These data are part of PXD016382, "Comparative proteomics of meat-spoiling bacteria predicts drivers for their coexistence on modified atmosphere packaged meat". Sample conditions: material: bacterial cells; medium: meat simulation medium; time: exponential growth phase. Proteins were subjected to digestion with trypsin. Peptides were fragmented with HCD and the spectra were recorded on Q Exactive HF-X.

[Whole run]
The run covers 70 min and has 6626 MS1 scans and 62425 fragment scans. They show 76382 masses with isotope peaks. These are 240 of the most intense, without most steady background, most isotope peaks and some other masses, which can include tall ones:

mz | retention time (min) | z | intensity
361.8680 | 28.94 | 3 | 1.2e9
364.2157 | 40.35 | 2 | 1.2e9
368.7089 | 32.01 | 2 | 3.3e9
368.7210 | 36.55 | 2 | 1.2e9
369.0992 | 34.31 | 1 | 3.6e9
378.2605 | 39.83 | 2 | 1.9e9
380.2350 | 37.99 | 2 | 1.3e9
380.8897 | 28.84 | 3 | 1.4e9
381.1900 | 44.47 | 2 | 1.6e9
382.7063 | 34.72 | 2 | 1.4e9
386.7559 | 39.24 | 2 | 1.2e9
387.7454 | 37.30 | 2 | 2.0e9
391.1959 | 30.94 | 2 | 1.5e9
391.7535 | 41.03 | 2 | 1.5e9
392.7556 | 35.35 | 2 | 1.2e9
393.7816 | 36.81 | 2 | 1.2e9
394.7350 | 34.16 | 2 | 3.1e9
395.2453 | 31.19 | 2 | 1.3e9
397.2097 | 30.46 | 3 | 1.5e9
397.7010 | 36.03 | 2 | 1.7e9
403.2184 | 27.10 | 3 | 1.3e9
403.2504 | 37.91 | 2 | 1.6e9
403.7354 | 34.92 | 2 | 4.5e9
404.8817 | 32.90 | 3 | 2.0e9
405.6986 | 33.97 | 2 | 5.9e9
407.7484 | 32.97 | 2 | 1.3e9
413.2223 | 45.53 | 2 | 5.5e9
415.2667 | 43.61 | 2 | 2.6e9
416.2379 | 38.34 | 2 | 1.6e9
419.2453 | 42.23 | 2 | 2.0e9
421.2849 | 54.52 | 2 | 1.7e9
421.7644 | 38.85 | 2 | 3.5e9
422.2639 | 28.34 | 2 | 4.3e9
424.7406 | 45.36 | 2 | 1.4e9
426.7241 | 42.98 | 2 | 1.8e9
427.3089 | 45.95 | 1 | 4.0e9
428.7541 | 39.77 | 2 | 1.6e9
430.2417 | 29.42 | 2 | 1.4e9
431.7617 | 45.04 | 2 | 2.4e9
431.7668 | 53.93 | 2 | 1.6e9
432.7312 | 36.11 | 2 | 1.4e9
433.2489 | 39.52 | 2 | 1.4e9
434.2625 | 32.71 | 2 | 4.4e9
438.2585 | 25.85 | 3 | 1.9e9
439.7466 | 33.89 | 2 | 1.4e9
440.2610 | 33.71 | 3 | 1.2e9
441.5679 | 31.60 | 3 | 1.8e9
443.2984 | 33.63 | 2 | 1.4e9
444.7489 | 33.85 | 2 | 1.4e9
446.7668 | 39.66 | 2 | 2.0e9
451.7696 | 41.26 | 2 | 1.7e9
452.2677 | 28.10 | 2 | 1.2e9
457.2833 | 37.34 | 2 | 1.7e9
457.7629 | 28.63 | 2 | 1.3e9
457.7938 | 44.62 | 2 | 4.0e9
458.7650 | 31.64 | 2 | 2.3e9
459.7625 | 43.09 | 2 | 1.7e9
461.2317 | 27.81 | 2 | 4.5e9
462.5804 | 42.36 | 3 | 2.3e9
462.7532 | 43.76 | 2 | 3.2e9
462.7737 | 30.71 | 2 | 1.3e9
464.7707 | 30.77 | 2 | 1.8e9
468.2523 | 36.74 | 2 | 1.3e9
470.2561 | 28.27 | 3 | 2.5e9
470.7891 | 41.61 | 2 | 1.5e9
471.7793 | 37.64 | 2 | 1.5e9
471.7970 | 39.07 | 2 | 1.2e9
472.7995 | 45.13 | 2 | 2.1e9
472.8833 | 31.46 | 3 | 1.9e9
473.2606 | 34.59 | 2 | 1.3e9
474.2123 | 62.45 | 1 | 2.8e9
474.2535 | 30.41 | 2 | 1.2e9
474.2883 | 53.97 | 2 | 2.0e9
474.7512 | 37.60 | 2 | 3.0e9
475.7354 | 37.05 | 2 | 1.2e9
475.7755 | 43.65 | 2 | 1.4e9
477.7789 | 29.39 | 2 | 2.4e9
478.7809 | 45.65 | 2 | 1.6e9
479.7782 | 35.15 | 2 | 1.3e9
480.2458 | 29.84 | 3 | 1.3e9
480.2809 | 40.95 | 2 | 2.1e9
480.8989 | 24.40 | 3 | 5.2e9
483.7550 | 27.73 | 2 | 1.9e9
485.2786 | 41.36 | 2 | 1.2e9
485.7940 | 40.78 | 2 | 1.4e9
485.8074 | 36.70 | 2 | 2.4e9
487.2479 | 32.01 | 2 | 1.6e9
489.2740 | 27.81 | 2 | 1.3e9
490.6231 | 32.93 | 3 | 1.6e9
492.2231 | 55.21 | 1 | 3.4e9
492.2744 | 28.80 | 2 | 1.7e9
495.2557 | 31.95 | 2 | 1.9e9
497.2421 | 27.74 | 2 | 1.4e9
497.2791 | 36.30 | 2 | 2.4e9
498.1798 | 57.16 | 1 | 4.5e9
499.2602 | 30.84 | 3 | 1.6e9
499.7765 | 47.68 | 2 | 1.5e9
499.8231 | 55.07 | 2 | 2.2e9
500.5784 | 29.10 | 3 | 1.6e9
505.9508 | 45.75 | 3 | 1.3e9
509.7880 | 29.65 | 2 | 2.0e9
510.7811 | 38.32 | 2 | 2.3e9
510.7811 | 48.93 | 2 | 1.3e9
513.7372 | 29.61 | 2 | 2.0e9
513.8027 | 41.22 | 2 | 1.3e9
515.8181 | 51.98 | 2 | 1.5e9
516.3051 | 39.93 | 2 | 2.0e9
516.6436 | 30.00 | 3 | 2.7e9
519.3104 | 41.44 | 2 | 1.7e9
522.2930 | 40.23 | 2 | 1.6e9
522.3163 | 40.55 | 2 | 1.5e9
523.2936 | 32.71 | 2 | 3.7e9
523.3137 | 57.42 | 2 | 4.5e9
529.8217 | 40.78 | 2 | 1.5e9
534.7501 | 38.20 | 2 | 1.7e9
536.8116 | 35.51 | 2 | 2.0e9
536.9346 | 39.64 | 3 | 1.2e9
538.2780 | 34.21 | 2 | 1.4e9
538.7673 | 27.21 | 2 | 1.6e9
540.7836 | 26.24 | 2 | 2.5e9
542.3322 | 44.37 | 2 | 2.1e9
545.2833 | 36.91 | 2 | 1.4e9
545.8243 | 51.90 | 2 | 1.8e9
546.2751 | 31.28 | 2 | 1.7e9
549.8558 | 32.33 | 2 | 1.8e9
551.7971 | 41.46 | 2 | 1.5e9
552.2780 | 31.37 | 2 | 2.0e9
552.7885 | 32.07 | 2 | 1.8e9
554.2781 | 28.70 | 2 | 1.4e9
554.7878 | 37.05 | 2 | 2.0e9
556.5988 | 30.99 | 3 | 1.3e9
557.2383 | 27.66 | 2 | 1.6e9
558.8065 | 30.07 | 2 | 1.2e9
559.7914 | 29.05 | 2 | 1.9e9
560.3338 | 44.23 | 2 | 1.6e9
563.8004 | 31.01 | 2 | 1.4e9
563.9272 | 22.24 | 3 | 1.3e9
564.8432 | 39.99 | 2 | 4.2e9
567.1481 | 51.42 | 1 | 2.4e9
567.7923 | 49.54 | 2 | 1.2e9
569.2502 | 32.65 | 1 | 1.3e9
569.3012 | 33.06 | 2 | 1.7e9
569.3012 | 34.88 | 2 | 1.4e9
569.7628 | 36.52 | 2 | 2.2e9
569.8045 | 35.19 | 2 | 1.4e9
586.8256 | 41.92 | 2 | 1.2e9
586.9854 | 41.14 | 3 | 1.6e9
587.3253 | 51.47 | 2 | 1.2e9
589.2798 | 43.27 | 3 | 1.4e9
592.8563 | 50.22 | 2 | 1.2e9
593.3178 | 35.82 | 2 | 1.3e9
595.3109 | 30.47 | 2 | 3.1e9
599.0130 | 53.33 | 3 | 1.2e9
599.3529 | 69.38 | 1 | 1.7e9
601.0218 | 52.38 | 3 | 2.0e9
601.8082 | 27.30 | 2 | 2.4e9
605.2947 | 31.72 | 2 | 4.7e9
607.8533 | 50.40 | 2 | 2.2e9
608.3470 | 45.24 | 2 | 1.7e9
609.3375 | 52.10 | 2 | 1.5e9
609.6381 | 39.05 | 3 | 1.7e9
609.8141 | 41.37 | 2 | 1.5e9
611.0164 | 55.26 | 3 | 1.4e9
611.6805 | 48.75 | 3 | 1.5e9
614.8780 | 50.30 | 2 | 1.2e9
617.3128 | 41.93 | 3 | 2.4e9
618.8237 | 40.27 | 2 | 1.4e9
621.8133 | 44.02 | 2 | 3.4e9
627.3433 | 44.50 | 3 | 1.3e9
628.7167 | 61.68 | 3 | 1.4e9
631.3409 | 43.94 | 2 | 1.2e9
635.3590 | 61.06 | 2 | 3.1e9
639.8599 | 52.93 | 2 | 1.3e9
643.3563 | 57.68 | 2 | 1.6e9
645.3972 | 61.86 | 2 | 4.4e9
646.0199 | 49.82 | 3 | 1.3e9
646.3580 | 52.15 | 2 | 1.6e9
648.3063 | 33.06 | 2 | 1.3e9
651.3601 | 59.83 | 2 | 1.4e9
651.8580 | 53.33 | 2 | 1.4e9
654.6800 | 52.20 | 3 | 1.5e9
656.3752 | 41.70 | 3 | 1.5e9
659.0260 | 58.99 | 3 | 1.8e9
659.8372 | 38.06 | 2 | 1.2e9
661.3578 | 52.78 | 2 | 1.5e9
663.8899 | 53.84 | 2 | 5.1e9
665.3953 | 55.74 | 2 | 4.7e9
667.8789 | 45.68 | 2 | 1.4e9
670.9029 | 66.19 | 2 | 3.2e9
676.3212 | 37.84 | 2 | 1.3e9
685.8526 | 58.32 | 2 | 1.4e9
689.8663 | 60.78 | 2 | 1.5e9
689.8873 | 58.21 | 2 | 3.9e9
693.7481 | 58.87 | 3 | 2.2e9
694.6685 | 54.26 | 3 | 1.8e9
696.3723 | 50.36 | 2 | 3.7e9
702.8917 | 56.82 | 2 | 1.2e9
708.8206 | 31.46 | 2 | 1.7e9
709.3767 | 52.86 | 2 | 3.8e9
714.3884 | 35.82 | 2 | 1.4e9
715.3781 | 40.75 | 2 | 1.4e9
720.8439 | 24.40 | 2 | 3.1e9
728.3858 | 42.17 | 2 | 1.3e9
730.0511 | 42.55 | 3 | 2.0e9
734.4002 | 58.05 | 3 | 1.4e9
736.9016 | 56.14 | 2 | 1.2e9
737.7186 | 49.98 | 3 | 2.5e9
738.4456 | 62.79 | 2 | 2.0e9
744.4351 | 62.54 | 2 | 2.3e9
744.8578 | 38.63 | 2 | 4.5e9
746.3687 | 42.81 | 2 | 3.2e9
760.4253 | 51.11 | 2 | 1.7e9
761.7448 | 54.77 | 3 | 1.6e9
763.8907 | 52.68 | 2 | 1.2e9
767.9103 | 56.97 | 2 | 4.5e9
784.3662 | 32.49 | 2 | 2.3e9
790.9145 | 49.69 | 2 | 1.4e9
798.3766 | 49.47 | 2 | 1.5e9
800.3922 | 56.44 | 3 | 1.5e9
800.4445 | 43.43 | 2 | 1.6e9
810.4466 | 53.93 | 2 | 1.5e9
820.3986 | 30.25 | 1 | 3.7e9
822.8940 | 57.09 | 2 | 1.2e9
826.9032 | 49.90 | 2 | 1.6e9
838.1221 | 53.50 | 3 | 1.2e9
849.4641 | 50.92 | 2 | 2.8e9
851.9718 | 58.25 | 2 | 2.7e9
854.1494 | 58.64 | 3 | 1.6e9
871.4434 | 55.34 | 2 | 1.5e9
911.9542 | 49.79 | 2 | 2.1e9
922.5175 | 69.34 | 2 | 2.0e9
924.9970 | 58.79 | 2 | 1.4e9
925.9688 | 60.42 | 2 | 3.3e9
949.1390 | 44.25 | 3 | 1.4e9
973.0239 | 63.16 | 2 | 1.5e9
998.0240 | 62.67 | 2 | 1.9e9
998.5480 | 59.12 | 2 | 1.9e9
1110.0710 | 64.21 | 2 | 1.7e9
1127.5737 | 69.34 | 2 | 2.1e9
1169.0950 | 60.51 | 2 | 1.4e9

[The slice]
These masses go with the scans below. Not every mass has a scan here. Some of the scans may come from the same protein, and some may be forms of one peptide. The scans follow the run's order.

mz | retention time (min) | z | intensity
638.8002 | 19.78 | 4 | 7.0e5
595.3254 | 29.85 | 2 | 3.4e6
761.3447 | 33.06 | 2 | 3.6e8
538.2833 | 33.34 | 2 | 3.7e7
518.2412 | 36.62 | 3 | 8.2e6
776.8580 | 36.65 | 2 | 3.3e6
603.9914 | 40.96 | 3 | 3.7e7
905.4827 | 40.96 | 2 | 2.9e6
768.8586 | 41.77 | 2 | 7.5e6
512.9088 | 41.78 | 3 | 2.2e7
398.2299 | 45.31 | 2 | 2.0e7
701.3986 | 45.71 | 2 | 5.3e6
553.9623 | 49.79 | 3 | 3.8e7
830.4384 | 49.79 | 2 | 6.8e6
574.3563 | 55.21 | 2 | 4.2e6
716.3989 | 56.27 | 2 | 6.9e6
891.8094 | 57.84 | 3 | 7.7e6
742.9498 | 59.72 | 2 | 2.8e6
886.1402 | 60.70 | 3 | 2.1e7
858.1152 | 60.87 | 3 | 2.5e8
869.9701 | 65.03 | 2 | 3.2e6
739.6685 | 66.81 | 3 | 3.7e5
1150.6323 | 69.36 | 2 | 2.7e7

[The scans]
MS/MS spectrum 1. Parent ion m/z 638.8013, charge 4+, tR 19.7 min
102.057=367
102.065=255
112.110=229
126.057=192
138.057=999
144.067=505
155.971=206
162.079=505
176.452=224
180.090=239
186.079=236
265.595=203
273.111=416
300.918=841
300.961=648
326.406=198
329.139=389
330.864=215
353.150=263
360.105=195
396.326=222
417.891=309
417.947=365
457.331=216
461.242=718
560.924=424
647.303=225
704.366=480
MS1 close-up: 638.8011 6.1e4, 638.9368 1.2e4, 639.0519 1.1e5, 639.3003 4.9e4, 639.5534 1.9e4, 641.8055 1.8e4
Leading candidate: unidentified

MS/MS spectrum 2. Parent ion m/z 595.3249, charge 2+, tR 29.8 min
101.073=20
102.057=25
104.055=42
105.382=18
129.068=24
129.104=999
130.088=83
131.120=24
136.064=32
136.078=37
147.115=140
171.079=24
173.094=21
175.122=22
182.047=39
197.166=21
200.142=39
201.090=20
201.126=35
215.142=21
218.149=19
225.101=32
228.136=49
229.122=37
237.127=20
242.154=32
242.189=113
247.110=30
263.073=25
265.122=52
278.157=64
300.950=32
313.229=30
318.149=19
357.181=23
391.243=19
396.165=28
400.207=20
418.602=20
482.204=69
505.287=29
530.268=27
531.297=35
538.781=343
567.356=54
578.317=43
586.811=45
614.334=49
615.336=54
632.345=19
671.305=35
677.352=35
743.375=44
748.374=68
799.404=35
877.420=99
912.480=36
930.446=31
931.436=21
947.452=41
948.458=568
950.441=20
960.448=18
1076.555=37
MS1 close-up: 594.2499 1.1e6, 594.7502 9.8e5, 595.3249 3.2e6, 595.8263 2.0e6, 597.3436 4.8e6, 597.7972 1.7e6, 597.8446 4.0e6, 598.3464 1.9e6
Leading candidate: IKAENENLMK
Certainty: high
Next best: -
Explained peaks:
y1-H2O	129.10
y8	948.46
y9^2+	538.78
y1	147.12
b2	242.19
y7	877.42
y1-NH3	130.09
y6	748.37
y2	278.16
internal NL	228.14
p-NH3^2+	586.81
imm M	104.06
internal KA	200.14
y9	1076.56
b7	799.40
y8-H2O	930.45
b3	313.23
y4	505.29
y9-NH3^2+	530.27
imm E	102.06
internal ENL	357.18
internal AE-CO	173.09
y8-NH3	931.44
b7^2+	400.21
internal AE	201.09
y3	391.24

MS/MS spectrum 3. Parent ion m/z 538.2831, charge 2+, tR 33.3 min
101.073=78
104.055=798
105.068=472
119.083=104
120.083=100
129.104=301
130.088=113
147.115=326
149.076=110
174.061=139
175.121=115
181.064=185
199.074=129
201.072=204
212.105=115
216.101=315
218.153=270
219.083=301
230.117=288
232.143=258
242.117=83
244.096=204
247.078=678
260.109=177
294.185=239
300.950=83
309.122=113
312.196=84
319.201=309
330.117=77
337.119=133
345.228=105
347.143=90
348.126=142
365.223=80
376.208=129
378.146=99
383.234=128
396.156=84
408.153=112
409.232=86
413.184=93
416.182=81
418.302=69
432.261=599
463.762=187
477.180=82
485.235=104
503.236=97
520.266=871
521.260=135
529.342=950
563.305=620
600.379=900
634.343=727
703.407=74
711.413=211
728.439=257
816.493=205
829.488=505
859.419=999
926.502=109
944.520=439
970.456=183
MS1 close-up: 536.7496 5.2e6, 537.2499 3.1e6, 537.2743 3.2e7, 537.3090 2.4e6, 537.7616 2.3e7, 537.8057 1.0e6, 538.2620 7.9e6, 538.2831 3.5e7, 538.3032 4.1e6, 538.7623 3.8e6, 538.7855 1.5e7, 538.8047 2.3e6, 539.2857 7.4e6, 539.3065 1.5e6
Leading candidate: MDTQAPLTAK
Certainty: high
Next best: -
Explained peaks:
y5	529.34
y6	600.38
imm M	104.06
b2	247.08
y8	829.49
y9	944.52
y1	147.12
y3	319.20
y1-H2O	129.10
a2	219.08
y2	218.15
y7	728.44
internal PLT-H2O	294.19
y7-NH3	711.41
b3	348.13
internal APLT	383.23
y1-NH3	130.09
y9-H2O	926.50
internal PLT	312.20
internal DTQA	416.18
imm Q	101.07
b3-H2O	330.12

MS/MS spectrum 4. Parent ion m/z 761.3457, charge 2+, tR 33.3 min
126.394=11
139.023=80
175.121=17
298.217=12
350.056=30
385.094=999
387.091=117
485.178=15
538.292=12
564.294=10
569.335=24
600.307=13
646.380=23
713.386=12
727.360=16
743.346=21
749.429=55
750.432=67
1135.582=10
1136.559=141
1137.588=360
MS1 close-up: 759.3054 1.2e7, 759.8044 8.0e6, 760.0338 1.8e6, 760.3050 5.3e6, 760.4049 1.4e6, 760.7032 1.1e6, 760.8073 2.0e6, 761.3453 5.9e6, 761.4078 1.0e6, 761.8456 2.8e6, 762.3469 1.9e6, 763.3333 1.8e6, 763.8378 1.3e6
Leading candidate: no reliable match

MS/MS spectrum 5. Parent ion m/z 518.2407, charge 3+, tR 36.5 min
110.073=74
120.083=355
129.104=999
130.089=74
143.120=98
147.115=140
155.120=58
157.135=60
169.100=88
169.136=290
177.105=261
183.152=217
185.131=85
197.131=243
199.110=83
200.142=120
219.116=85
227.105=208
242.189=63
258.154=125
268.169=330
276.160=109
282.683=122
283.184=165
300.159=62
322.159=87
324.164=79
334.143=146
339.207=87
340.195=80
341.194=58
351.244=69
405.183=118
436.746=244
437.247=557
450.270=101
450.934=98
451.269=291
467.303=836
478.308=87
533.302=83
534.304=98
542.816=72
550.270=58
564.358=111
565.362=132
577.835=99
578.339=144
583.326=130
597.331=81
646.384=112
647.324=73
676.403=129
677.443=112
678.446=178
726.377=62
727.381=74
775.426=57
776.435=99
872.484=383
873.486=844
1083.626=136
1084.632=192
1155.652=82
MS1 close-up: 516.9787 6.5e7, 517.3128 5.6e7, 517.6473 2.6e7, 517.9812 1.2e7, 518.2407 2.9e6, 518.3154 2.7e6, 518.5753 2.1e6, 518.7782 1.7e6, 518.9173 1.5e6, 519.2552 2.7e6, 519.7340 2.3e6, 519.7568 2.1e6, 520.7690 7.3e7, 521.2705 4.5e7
Leading candidate: GFSYHQDAPLDM[Oxidation]R
Certainty: fairly high
Next best: -
Explained peaks:
imm F	120.08
a2	177.11
y2-CH4SO	258.15
y2	322.16
y5^2+	324.16
imm H	110.07
y5	647.32
y4	550.27

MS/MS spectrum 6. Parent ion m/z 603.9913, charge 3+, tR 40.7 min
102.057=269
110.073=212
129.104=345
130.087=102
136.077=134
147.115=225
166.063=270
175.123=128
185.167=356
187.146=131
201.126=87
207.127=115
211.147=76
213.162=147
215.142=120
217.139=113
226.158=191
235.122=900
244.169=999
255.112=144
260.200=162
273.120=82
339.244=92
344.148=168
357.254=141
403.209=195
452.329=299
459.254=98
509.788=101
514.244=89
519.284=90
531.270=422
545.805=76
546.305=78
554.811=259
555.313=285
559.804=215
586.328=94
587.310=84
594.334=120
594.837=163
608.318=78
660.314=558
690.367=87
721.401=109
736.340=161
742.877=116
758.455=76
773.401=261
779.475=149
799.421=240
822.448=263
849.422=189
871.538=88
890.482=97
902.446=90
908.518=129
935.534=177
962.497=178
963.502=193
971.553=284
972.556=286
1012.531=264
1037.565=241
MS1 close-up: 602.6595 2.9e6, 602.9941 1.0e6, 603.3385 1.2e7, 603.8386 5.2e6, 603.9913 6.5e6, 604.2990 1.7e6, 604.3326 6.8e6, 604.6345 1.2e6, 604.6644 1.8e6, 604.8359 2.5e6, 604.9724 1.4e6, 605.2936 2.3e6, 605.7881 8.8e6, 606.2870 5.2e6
Leading candidate: KPIIPTEEELEQNNR
Certainty: high
Next best: -
Explained peaks:
y5	660.31
y4	531.27
b4	452.33
imm E	102.06
y6	773.40
b9	1037.57
y3	403.21
b2	226.16
b7	779.48
b8	908.52
y1	175.12
b3	339.24
y7	902.45
b9^2+	519.28
y4-NH3	514.24

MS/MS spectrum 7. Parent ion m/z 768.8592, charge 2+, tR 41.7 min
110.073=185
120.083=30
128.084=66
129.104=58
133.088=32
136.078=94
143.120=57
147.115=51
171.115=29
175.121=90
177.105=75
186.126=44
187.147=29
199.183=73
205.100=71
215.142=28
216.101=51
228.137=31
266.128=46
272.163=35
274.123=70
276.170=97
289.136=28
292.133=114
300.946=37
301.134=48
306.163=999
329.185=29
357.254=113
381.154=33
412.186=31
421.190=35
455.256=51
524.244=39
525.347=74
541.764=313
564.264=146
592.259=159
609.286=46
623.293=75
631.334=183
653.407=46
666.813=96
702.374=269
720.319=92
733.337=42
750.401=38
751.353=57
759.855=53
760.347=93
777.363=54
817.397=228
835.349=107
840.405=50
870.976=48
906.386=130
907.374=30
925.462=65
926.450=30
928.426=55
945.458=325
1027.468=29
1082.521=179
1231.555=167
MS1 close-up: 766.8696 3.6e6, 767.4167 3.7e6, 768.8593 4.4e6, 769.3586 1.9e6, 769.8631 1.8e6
Leading candidate: GFSYHQDAPLDMR
Certainty: high
Next best: -
Explained peaks:
y2	306.16
y8	945.46
y9^2+	541.76
y6	702.37
y7	817.40
imm H	110.07
y5	631.33
y9	1082.52
b11	1231.56
b5	592.26
a5	564.26
b8	906.39
b3	292.13
b7	835.35
y11^2+	666.81
imm Y	136.08
p-NH3^2+	760.35
b6	720.32
y1	175.12
a2	177.11
y10^2+	623.29
b2	205.10
b3-H2O	274.12
y8-NH3	928.43
p-H2O^2+	759.86
internal YH	301.13
internal HQ	266.13
y3	421.19
internal HQD	381.15
internal QDAP	412.19
imm F	120.08
y2-NH3	289.14

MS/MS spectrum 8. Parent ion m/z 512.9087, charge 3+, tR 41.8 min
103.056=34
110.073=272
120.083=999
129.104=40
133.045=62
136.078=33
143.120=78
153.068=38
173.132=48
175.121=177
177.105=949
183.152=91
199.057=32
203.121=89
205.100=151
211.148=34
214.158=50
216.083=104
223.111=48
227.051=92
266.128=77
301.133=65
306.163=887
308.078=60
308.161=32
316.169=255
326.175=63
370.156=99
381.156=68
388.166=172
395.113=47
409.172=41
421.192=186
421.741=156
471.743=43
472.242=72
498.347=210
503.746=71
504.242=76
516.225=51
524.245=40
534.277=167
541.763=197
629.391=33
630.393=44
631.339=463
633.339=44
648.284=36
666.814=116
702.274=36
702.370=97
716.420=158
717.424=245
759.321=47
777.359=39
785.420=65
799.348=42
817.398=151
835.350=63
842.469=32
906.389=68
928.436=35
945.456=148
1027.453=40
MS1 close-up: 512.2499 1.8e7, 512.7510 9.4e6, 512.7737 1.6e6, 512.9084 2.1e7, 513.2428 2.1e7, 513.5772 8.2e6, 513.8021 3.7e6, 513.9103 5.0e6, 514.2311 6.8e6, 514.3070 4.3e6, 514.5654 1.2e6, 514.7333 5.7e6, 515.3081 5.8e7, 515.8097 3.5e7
Same neutral mass as scan 7, at another charge and at about the same time. The peaks in common include scan 7's y1, y2, y3, y6, y7, y8, y9^2+ and y11^2+.
Leading candidate: GFSYHQDAPLDMR
Certainty: high
Next best: -
Explained peaks:
imm F	120.08
a2	177.11
y2	306.16
imm H	110.07
y5^2+	316.17
y9^2+	541.76
y3	421.19
y1	175.12
internal SYH	388.17
y4	534.28
y7	817.40
b2	205.10
y8	945.46
y11^2+	666.81
internal SYH-H2O	370.16
y6	702.37
internal PL-CO	183.15
internal HQ	266.13
internal HQD	381.16
b8	906.39
internal YH	301.13
b7	835.35
internal PLD	326.18
internal SYHQ	516.23
b7-H2O^2+	409.17
y8-NH3	928.44
internal PL	211.15
imm Y	136.08
Probable co-eluting peptide: C[Carbamidomethyl]M[Oxidation]SMPLIR (2+, m/z 512.25): b2 308.08, b3 395.11, y4 498.35, y5 629.39, y6 716.42

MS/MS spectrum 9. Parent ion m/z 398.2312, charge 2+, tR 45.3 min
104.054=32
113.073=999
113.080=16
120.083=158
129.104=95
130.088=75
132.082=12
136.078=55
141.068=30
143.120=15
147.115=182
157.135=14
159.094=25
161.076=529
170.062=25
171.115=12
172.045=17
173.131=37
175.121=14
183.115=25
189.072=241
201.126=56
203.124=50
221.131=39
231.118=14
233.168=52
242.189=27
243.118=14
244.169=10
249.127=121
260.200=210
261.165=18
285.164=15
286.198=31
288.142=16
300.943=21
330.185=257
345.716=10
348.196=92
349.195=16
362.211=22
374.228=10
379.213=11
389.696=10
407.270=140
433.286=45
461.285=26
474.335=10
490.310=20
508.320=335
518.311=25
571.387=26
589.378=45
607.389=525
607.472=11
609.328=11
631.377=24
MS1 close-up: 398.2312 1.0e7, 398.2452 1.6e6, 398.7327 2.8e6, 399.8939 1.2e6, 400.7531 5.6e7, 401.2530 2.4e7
Leading candidate: GMVTFIK
Certainty: high
Next best: -
Explained peaks:
a2	161.08
y5	607.39
y4	508.32
internal VTF-H2O	330.19
b2	189.07
y2	260.20
y1	147.12
imm F	120.08
y3	407.27
internal TF	249.13
y1-H2O	129.10
internal VTF	348.20
y1-NH3	130.09
internal VT	201.13
internal FI-CO	233.17
internal MV-CO	203.12
y5-H2O	589.38
internal TF-CO	221.13
internal VT-CO	173.13
imm M	104.05
y2-H2O	242.19
internal VTFI	461.29
internal VT-H2O	183.12
internal TFI	362.21
y4-H2O	490.31
internal FI	261.17
b3	288.14
internal MV	231.12

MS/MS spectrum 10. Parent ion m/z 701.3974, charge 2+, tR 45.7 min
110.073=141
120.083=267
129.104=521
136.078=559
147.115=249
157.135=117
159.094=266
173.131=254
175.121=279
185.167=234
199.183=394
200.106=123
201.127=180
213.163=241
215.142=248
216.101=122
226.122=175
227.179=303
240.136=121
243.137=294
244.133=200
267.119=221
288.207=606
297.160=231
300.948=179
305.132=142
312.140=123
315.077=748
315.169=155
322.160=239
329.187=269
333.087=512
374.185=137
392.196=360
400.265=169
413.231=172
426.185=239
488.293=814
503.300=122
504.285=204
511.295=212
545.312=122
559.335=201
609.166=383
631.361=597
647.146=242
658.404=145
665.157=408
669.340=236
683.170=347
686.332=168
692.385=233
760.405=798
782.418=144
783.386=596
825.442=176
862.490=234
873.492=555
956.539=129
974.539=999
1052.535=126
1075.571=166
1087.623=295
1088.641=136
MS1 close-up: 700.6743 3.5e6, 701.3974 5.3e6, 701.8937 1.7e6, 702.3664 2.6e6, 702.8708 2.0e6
Leading candidate: VGSALTIEGATLNR
Certainty: high
Next best: -
Explained peaks:
y9	974.54
y7	760.41
y6	631.36
y8	873.49
a2	129.10
y10	1087.62
y1	175.12
internal TLN	329.19
p-H2O^2+	692.39
b4-H2O	297.16
b6-H2O	511.30
b3	244.13
b3-H2O	226.12
b4	315.17
y4	503.30
internal GSA	216.10

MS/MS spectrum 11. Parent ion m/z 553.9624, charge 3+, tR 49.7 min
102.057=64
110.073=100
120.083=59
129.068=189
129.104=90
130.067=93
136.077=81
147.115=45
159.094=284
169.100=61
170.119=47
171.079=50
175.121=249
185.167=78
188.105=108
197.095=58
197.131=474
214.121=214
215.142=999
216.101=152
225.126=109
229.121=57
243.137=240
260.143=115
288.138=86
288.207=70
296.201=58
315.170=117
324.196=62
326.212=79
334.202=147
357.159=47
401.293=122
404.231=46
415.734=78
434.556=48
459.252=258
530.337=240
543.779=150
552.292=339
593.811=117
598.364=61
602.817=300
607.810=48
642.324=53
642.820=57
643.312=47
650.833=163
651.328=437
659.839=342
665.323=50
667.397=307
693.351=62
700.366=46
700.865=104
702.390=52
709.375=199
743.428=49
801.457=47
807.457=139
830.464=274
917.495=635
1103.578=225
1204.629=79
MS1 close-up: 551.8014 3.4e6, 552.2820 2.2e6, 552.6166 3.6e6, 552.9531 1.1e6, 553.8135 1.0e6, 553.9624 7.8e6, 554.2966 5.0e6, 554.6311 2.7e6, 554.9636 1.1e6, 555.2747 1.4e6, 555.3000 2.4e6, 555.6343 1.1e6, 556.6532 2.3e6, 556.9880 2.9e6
Leading candidate: EIVNTWSYHELIR
Certainty: high
Next best: -
Explained peaks:
a2	215.14
y7	917.50
y10-NH3^2+	651.33
y10^2+	659.84
y8^2+	552.29
y5	667.40
y9^2+	602.82
imm W	159.09
y6	830.46
y7^2+	459.25
y1	175.12
y4	530.34
b2	243.14
y8	1103.58
internal VN	214.12
y11^2+	709.38
y10-H2O^2+	650.83
internal NT	216.10
y8-NH3^2+	543.78
y5^2+	334.20
y3	401.29
internal VNT	315.17
y9-H2O^2+	593.81
internal TW-CO	260.14
b2-H2O	225.13
internal NT-CO	188.11
y11-NH3^2+	700.87
imm H	110.07
internal TW	288.14
imm Y	136.08
y9	1204.63
y6^2+	415.73
y2	288.21
a1	102.06
b3-H2O	324.20
y11-H2O^2+	700.37

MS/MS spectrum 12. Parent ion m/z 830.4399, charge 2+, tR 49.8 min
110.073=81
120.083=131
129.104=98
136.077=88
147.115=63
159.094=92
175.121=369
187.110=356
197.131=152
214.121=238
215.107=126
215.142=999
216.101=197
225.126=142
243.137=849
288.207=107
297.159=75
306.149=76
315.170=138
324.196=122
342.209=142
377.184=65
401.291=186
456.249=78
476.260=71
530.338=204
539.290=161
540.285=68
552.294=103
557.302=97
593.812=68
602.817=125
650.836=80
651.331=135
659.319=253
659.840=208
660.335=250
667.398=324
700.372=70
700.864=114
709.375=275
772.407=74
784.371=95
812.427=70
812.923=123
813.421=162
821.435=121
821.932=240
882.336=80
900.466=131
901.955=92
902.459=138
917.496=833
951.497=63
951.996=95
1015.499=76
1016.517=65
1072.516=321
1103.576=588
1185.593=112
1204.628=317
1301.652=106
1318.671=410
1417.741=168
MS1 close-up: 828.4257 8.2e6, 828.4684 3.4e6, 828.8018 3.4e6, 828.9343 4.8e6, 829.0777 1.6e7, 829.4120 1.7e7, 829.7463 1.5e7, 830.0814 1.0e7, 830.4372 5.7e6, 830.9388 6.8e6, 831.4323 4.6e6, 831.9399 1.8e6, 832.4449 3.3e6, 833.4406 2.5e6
Same neutral mass as scan 11, in a different charge state and at about the same time. Recurring here: scan 11's y5, y7, y8, y8^2+, y9, y9^2+, y10^2+ and y11^2+.
Leading candidate: EIVNTWSYHELIR
Certainty: high
Next best: -
Explained peaks:
a2	215.14
b2	243.14
y7	917.50
y8	1103.58
y10	1318.67
y1	175.12
y5	667.40
y9	1204.63
y11^2+	709.38
p-NH3^2+	821.93
internal VN	214.12
y10^2+	659.84
y4	530.34
internal NT	216.10
y3	401.29
y11	1417.74
b5-H2O	539.29
b2-H2O	225.13
b3	342.21
internal VNT	315.17
y10-NH3^2+	651.33
y7-NH3	900.47
y9^2+	602.82
b3-H2O	324.20
p-H2O^2+	821.44
y11-NH3^2+	700.86
y2	288.21
y10-NH3	1301.65
y8^2+	552.29
b5	557.30
imm W	159.09
imm Y	136.08
imm H	110.07
y10-H2O^2+	650.84
b4	456.25
internal VNT-H2O	297.16
y11-H2O^2+	700.37
y9-H2O^2+	593.81
Probable co-eluting peptide: AVSFAIGDGALPSNEGR (2+, m/z 830.93): b5 476.26, y6 659.32, y7 772.41, y10 1015.50, y11 1072.52

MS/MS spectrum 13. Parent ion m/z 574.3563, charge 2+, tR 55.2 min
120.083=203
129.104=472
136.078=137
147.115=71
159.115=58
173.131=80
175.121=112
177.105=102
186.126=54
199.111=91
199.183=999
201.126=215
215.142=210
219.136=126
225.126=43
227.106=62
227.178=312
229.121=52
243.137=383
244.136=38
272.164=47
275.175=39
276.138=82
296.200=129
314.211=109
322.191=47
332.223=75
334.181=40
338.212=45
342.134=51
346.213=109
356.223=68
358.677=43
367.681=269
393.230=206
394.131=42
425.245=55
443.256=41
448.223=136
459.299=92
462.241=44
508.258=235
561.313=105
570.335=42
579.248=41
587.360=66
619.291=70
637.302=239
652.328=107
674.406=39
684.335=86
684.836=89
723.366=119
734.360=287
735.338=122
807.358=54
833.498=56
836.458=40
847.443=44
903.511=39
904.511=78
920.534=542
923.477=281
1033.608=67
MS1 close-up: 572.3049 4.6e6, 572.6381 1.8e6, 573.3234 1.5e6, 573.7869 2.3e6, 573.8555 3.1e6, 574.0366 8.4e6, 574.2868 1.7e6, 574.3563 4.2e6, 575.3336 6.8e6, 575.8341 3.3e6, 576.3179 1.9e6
Leading candidate: IISVFQLAQK isolated at M+1
Certainty: high
Next best: -
Explained peaks:
a2	199.18
y8	920.53
y1-H2O	129.10
b2	227.18
imm F	120.08
b3-H2O	296.20
y3	346.21
b3	314.21
y4	459.30
y8-NH3 isotope	904.51
y1	147.12
y9	1033.61
y5	587.36
y7	833.50
internal SVFQ	462.24
y5-NH3	570.34
internal SVF	334.18
y8-NH3	903.51
y2	275.18

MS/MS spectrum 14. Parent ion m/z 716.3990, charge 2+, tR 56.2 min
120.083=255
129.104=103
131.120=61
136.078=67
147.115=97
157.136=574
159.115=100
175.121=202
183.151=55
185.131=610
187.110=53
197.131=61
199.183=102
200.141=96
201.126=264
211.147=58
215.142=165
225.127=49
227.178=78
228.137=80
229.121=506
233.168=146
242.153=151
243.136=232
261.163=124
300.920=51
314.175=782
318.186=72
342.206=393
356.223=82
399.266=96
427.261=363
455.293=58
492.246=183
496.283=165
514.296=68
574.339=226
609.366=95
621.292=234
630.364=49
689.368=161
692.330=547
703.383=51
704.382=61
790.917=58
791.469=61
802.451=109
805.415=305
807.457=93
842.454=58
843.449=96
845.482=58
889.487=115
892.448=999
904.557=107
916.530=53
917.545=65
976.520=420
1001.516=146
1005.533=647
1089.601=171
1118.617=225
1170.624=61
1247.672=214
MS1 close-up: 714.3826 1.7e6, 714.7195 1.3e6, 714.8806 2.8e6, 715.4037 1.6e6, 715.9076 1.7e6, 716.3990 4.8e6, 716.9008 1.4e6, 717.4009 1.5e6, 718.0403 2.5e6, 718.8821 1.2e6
Leading candidate: AIEILSLAESTER
Certainty: high
Next best: -
Explained peaks:
y8	892.45
b3	314.18
y9	1005.53
b2	185.13
a2	157.14
y6	692.33
b4	427.26
y7	805.42
internal LS	201.13
y5	621.29
internal IE	243.14
y10	1118.62
y11	1247.67
y1	175.12
y4	492.25
internal IE-CO	215.14
internal IL-CO	199.18
a4	399.27
b6-H2O	609.37
internal IEI	356.22
internal IL	227.18
internal IE-H2O	225.13

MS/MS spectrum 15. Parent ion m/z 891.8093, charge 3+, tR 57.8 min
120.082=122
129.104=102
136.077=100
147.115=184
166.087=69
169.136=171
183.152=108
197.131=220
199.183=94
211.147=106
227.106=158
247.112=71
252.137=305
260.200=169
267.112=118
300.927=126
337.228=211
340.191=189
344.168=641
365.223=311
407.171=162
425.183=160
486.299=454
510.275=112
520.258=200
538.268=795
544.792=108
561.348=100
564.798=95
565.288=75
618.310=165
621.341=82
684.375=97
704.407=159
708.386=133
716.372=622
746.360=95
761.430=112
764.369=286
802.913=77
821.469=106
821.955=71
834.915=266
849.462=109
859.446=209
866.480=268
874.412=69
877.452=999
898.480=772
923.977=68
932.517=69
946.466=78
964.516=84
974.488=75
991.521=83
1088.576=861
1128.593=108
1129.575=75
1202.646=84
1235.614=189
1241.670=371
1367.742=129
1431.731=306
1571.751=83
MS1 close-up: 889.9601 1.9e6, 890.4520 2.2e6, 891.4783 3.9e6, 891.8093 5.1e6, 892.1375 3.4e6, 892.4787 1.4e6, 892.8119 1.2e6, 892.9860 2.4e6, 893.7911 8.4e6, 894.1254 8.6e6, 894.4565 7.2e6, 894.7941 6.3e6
Leading candidate: EHSALPELPPGLPVM[Oxidation]PTEFQPELK isolated at M+1
Certainty: high
Next best: -
Explained peaks:
b8	877.45
y9	1088.58
b5	538.27
y16^2+	898.48
internal PVM[Oxidation]	344.17
y12^2+	716.37
y4	486.30
b12	1241.67
internal LPPG	365.22
y12	1431.73
internal PPG	252.14
b7	764.37
y16-CH4SO^2+	866.48
internal PV	197.13
b8-H2O	859.45
b5-H2O	520.26
y10	1235.61
internal LPE	340.19
y1	147.12
internal PV-CO	169.14
y2	260.20
y10^2+	618.31
b4-H2O	407.17
b4	425.18
internal PE	227.11
y12-CH4SO	1367.74
imm F	120.08
b2	267.11
y6	761.43
a5	510.28
a8	849.46
internal LP-CO	183.15
b11	1128.59
y9^2+	544.79
internal LP	211.15
y1-H2O	129.10
internal PPGLPV	561.35
y12-CH4SO^2+	684.38
b7-H2O	746.36
b11^2+	564.80
y8	991.52
b12^2+	621.34
internal VM[Oxidation]	247.11

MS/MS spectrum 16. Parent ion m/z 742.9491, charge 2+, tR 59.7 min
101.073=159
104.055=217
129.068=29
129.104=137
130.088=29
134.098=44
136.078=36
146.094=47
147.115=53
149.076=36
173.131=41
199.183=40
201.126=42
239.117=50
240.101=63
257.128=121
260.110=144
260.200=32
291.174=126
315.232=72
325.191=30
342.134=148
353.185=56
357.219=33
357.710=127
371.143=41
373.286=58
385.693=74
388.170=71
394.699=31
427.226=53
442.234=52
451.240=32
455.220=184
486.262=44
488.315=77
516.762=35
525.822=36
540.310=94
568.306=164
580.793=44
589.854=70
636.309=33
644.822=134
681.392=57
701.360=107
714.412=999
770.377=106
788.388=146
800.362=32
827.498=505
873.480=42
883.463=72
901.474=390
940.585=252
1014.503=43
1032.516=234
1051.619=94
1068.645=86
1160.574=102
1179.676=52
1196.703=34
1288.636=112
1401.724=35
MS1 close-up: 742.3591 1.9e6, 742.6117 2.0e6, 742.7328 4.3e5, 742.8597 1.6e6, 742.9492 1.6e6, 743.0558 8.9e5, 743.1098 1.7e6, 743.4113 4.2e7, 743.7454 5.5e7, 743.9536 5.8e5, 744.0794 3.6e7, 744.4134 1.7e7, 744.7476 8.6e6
Leading candidate: unidentified

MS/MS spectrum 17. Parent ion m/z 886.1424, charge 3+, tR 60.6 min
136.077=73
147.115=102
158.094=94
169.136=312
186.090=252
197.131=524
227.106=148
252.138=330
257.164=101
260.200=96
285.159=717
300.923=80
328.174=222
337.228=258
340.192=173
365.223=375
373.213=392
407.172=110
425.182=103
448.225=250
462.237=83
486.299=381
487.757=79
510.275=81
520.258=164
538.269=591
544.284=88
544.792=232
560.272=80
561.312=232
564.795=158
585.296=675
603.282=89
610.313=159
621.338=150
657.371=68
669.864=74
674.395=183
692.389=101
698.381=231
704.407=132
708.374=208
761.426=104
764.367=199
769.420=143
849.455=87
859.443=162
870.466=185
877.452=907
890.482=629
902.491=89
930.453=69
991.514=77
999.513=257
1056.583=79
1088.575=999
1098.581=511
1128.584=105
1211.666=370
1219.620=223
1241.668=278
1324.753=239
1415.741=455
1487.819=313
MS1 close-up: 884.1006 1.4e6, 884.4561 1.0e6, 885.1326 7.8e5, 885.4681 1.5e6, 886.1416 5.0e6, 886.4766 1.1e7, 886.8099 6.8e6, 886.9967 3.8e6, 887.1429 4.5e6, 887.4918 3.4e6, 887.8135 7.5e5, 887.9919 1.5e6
Leading candidate: EHSALPELPPGLPVMPTEFQPELK
Certainty: high
Next best: -
Explained peaks:
y9	1088.58
b8	877.45
y16^2+	890.48
b5	538.27
internal PV	197.13
y12	1415.74
y4	486.30
internal LPPG	365.22
internal PPG	252.14
internal PV-CO	169.14
b12	1241.67
y9^2+	544.79
y10	1219.62
internal PVM	328.17
y12^2+	708.37
b7	764.37
internal LPE	340.19
b5-H2O	520.26
b8-H2O	859.44
y10^2+	610.31
b11^2+	564.80
b12^2+	621.34
internal PE	227.11
b4-H2O	407.17
b11	1128.58
y6	761.43
b4	425.18
y1	147.12
y2	260.20
internal PTEFQ	603.28
a8	849.46
a5	510.28
b9^2+	487.76
y8	991.51
b13^2+	669.86

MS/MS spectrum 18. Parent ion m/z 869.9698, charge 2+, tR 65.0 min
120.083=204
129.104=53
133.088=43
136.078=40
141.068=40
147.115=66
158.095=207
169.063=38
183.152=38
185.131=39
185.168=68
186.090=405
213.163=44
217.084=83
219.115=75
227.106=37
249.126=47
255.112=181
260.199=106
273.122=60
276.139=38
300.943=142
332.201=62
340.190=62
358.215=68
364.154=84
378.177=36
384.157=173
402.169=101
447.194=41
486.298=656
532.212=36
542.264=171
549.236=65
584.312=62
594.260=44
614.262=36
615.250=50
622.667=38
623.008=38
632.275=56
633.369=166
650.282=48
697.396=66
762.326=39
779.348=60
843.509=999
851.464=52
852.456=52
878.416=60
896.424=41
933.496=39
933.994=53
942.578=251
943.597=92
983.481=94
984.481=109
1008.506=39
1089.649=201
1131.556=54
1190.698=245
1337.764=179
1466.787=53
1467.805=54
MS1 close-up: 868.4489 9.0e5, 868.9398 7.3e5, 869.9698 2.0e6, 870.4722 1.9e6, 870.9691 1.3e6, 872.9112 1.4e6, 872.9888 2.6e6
Leading candidate: NASEFTFVPLFPEIK
Certainty: high
Next best: -
Explained peaks:
y7	843.51
y4	486.30
b2	186.09
y8	942.58
y10	1190.70
a2	158.10
imm F	120.08
y9	1089.65
b3-H2O	255.11
y11	1337.76
b4-H2O	384.16
y5	633.37
y2	260.20
b4	402.17
internal SEF	364.15
internal SE	217.08
internal PLF	358.22
internal PLFPEI	697.40
y1	147.12
b5	549.24
internal PLFPE	584.31
internal PEI	340.19
b7-H2O	779.35
b3	273.12
b8-H2O	878.42
b6-H2O	632.28
y1-H2O	129.10
b6	650.28
internal FT	249.13
b8	896.42
b2-NH3	169.06
internal PE	227.11
b5-NH3	532.21

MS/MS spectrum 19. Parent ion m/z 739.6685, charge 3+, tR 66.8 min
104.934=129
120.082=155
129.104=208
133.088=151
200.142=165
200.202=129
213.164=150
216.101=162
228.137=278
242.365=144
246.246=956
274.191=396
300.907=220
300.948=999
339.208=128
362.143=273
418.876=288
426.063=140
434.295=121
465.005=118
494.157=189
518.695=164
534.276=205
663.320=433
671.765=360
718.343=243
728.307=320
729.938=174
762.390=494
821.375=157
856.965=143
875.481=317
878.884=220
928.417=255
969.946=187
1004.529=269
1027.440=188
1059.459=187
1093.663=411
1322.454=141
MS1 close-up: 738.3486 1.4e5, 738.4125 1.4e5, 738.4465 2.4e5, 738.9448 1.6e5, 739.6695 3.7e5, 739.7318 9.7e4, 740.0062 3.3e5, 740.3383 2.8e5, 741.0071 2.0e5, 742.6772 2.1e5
Leading candidate: unassigned

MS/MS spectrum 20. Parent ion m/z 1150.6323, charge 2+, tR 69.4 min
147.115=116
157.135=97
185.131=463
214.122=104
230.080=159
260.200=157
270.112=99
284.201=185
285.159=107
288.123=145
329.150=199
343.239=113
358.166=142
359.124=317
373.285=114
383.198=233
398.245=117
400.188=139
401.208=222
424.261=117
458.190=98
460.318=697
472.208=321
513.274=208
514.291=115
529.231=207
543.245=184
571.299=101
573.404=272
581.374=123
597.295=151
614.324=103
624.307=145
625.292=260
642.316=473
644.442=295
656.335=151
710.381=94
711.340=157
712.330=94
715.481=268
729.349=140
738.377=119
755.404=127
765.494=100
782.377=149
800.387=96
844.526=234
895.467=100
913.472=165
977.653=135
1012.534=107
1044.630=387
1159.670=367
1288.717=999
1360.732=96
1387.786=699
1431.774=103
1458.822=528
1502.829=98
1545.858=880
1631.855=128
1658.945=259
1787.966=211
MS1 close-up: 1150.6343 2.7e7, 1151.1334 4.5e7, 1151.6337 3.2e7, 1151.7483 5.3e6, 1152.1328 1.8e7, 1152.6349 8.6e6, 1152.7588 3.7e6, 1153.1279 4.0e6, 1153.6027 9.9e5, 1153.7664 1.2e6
Leading candidate: IAVNDELSAVEDSLEAAISLIK
Certainty: high
Next best: -
Explained peaks:
y12	1288.72
y15	1545.86
y13	1387.79
y4	460.32
y14	1458.82
b6	642.32
b2	185.13
y11	1159.67
internal NDEL	472.21
internal NDE	359.12
y6	644.44
y5	573.40
y7	715.48
b6-NH3	625.29
y16	1658.95
y8	844.53
internal ELSA	401.21
b5	513.27
internal VND	329.15
b3	284.20
b9	913.47
internal ND	230.08
y2	260.20
b6-H2O	624.31
internal DEL	358.17
internal AVND	400.19
b7	755.40
b7-NH3	738.38
b4	398.25
y1	147.12
y3	373.29
b10	1012.53
internal AVN	285.16
internal VN	214.12
a6	614.32
b9-H2O	895.47
a2	157.14

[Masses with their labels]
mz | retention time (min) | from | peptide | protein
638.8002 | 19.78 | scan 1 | not assigned | -
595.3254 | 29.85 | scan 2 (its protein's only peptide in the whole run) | IKAENENLMK | YihY/virulence factor BrkB family protein (A0AAW9JNS0) (rests on one peptide)
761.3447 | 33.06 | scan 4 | not assigned | -
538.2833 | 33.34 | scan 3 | MDTQAPLTAK | rsmH
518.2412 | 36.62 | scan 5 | GFSYHQDAPLDM[Oxidation]R | rsmH
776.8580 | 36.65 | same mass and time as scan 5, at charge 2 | GFSYHQDAPLDM[Oxidation]R | rsmH
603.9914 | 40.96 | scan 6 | KPIIPTEEELEQNNR | rsmH
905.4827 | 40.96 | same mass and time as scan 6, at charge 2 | KPIIPTEEELEQNNR | rsmH
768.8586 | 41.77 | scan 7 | GFSYHQDAPLDMR | rsmH
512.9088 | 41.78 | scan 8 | GFSYHQDAPLDMR | rsmH
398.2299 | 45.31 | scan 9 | GMVTFIK | rsmH
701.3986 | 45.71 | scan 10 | VGSALTIEGATLNR | LysR family transcriptional regulator (A0AAW9JV67)
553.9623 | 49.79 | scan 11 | EIVNTWSYHELIR | rsmH
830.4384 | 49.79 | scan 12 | EIVNTWSYHELIR | rsmH
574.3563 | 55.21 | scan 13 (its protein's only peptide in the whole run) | IISVFQLAQK isolated at M+1 | YihY/virulence factor BrkB family protein (A0AAW9JNS0) (rests on one peptide)
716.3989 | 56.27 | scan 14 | AIEILSLAESTER | LysR family transcriptional regulator (A0AAW9JV67)
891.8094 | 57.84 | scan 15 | EHSALPELPPGLPVM[Oxidation]PTEFQPELK isolated at M+1 | rsmH
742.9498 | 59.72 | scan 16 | not assigned | -
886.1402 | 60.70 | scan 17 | EHSALPELPPGLPVMPTEFQPELK | rsmH
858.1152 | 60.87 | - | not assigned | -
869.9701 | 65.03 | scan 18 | NASEFTFVPLFPEIK | LysR family transcriptional regulator (A0AAW9JV67)
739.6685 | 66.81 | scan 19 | not assigned | -
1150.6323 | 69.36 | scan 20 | IAVNDELSAVEDSLEAAISLIK | rsmH

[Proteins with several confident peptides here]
- Scans 2 and 13: 2 peptides of YihY/virulence factor BrkB family protein (RAK27_00485, A0AAW9JNS0). These scans cover residues 14-23 and 309-318 of its 319 residues.
- Scans 3, 5, 6, 7, 8, 9, 11, 12, 15, 17 and 20: 7 peptides of Ribosomal RNA small subunit methyltransferase H (rsmH, A0AAW9KAJ0). These scans cover residues 74-80, 118-153, 215-236, 260-283 and 288-302 of its 317 residues.
- Scans 10, 14 and 18: 3 peptides of LysR family transcriptional regulator (RAK27_17315, A0AAW9JV67). These scans cover residues 68-80 and 236-264 of its 294 residues.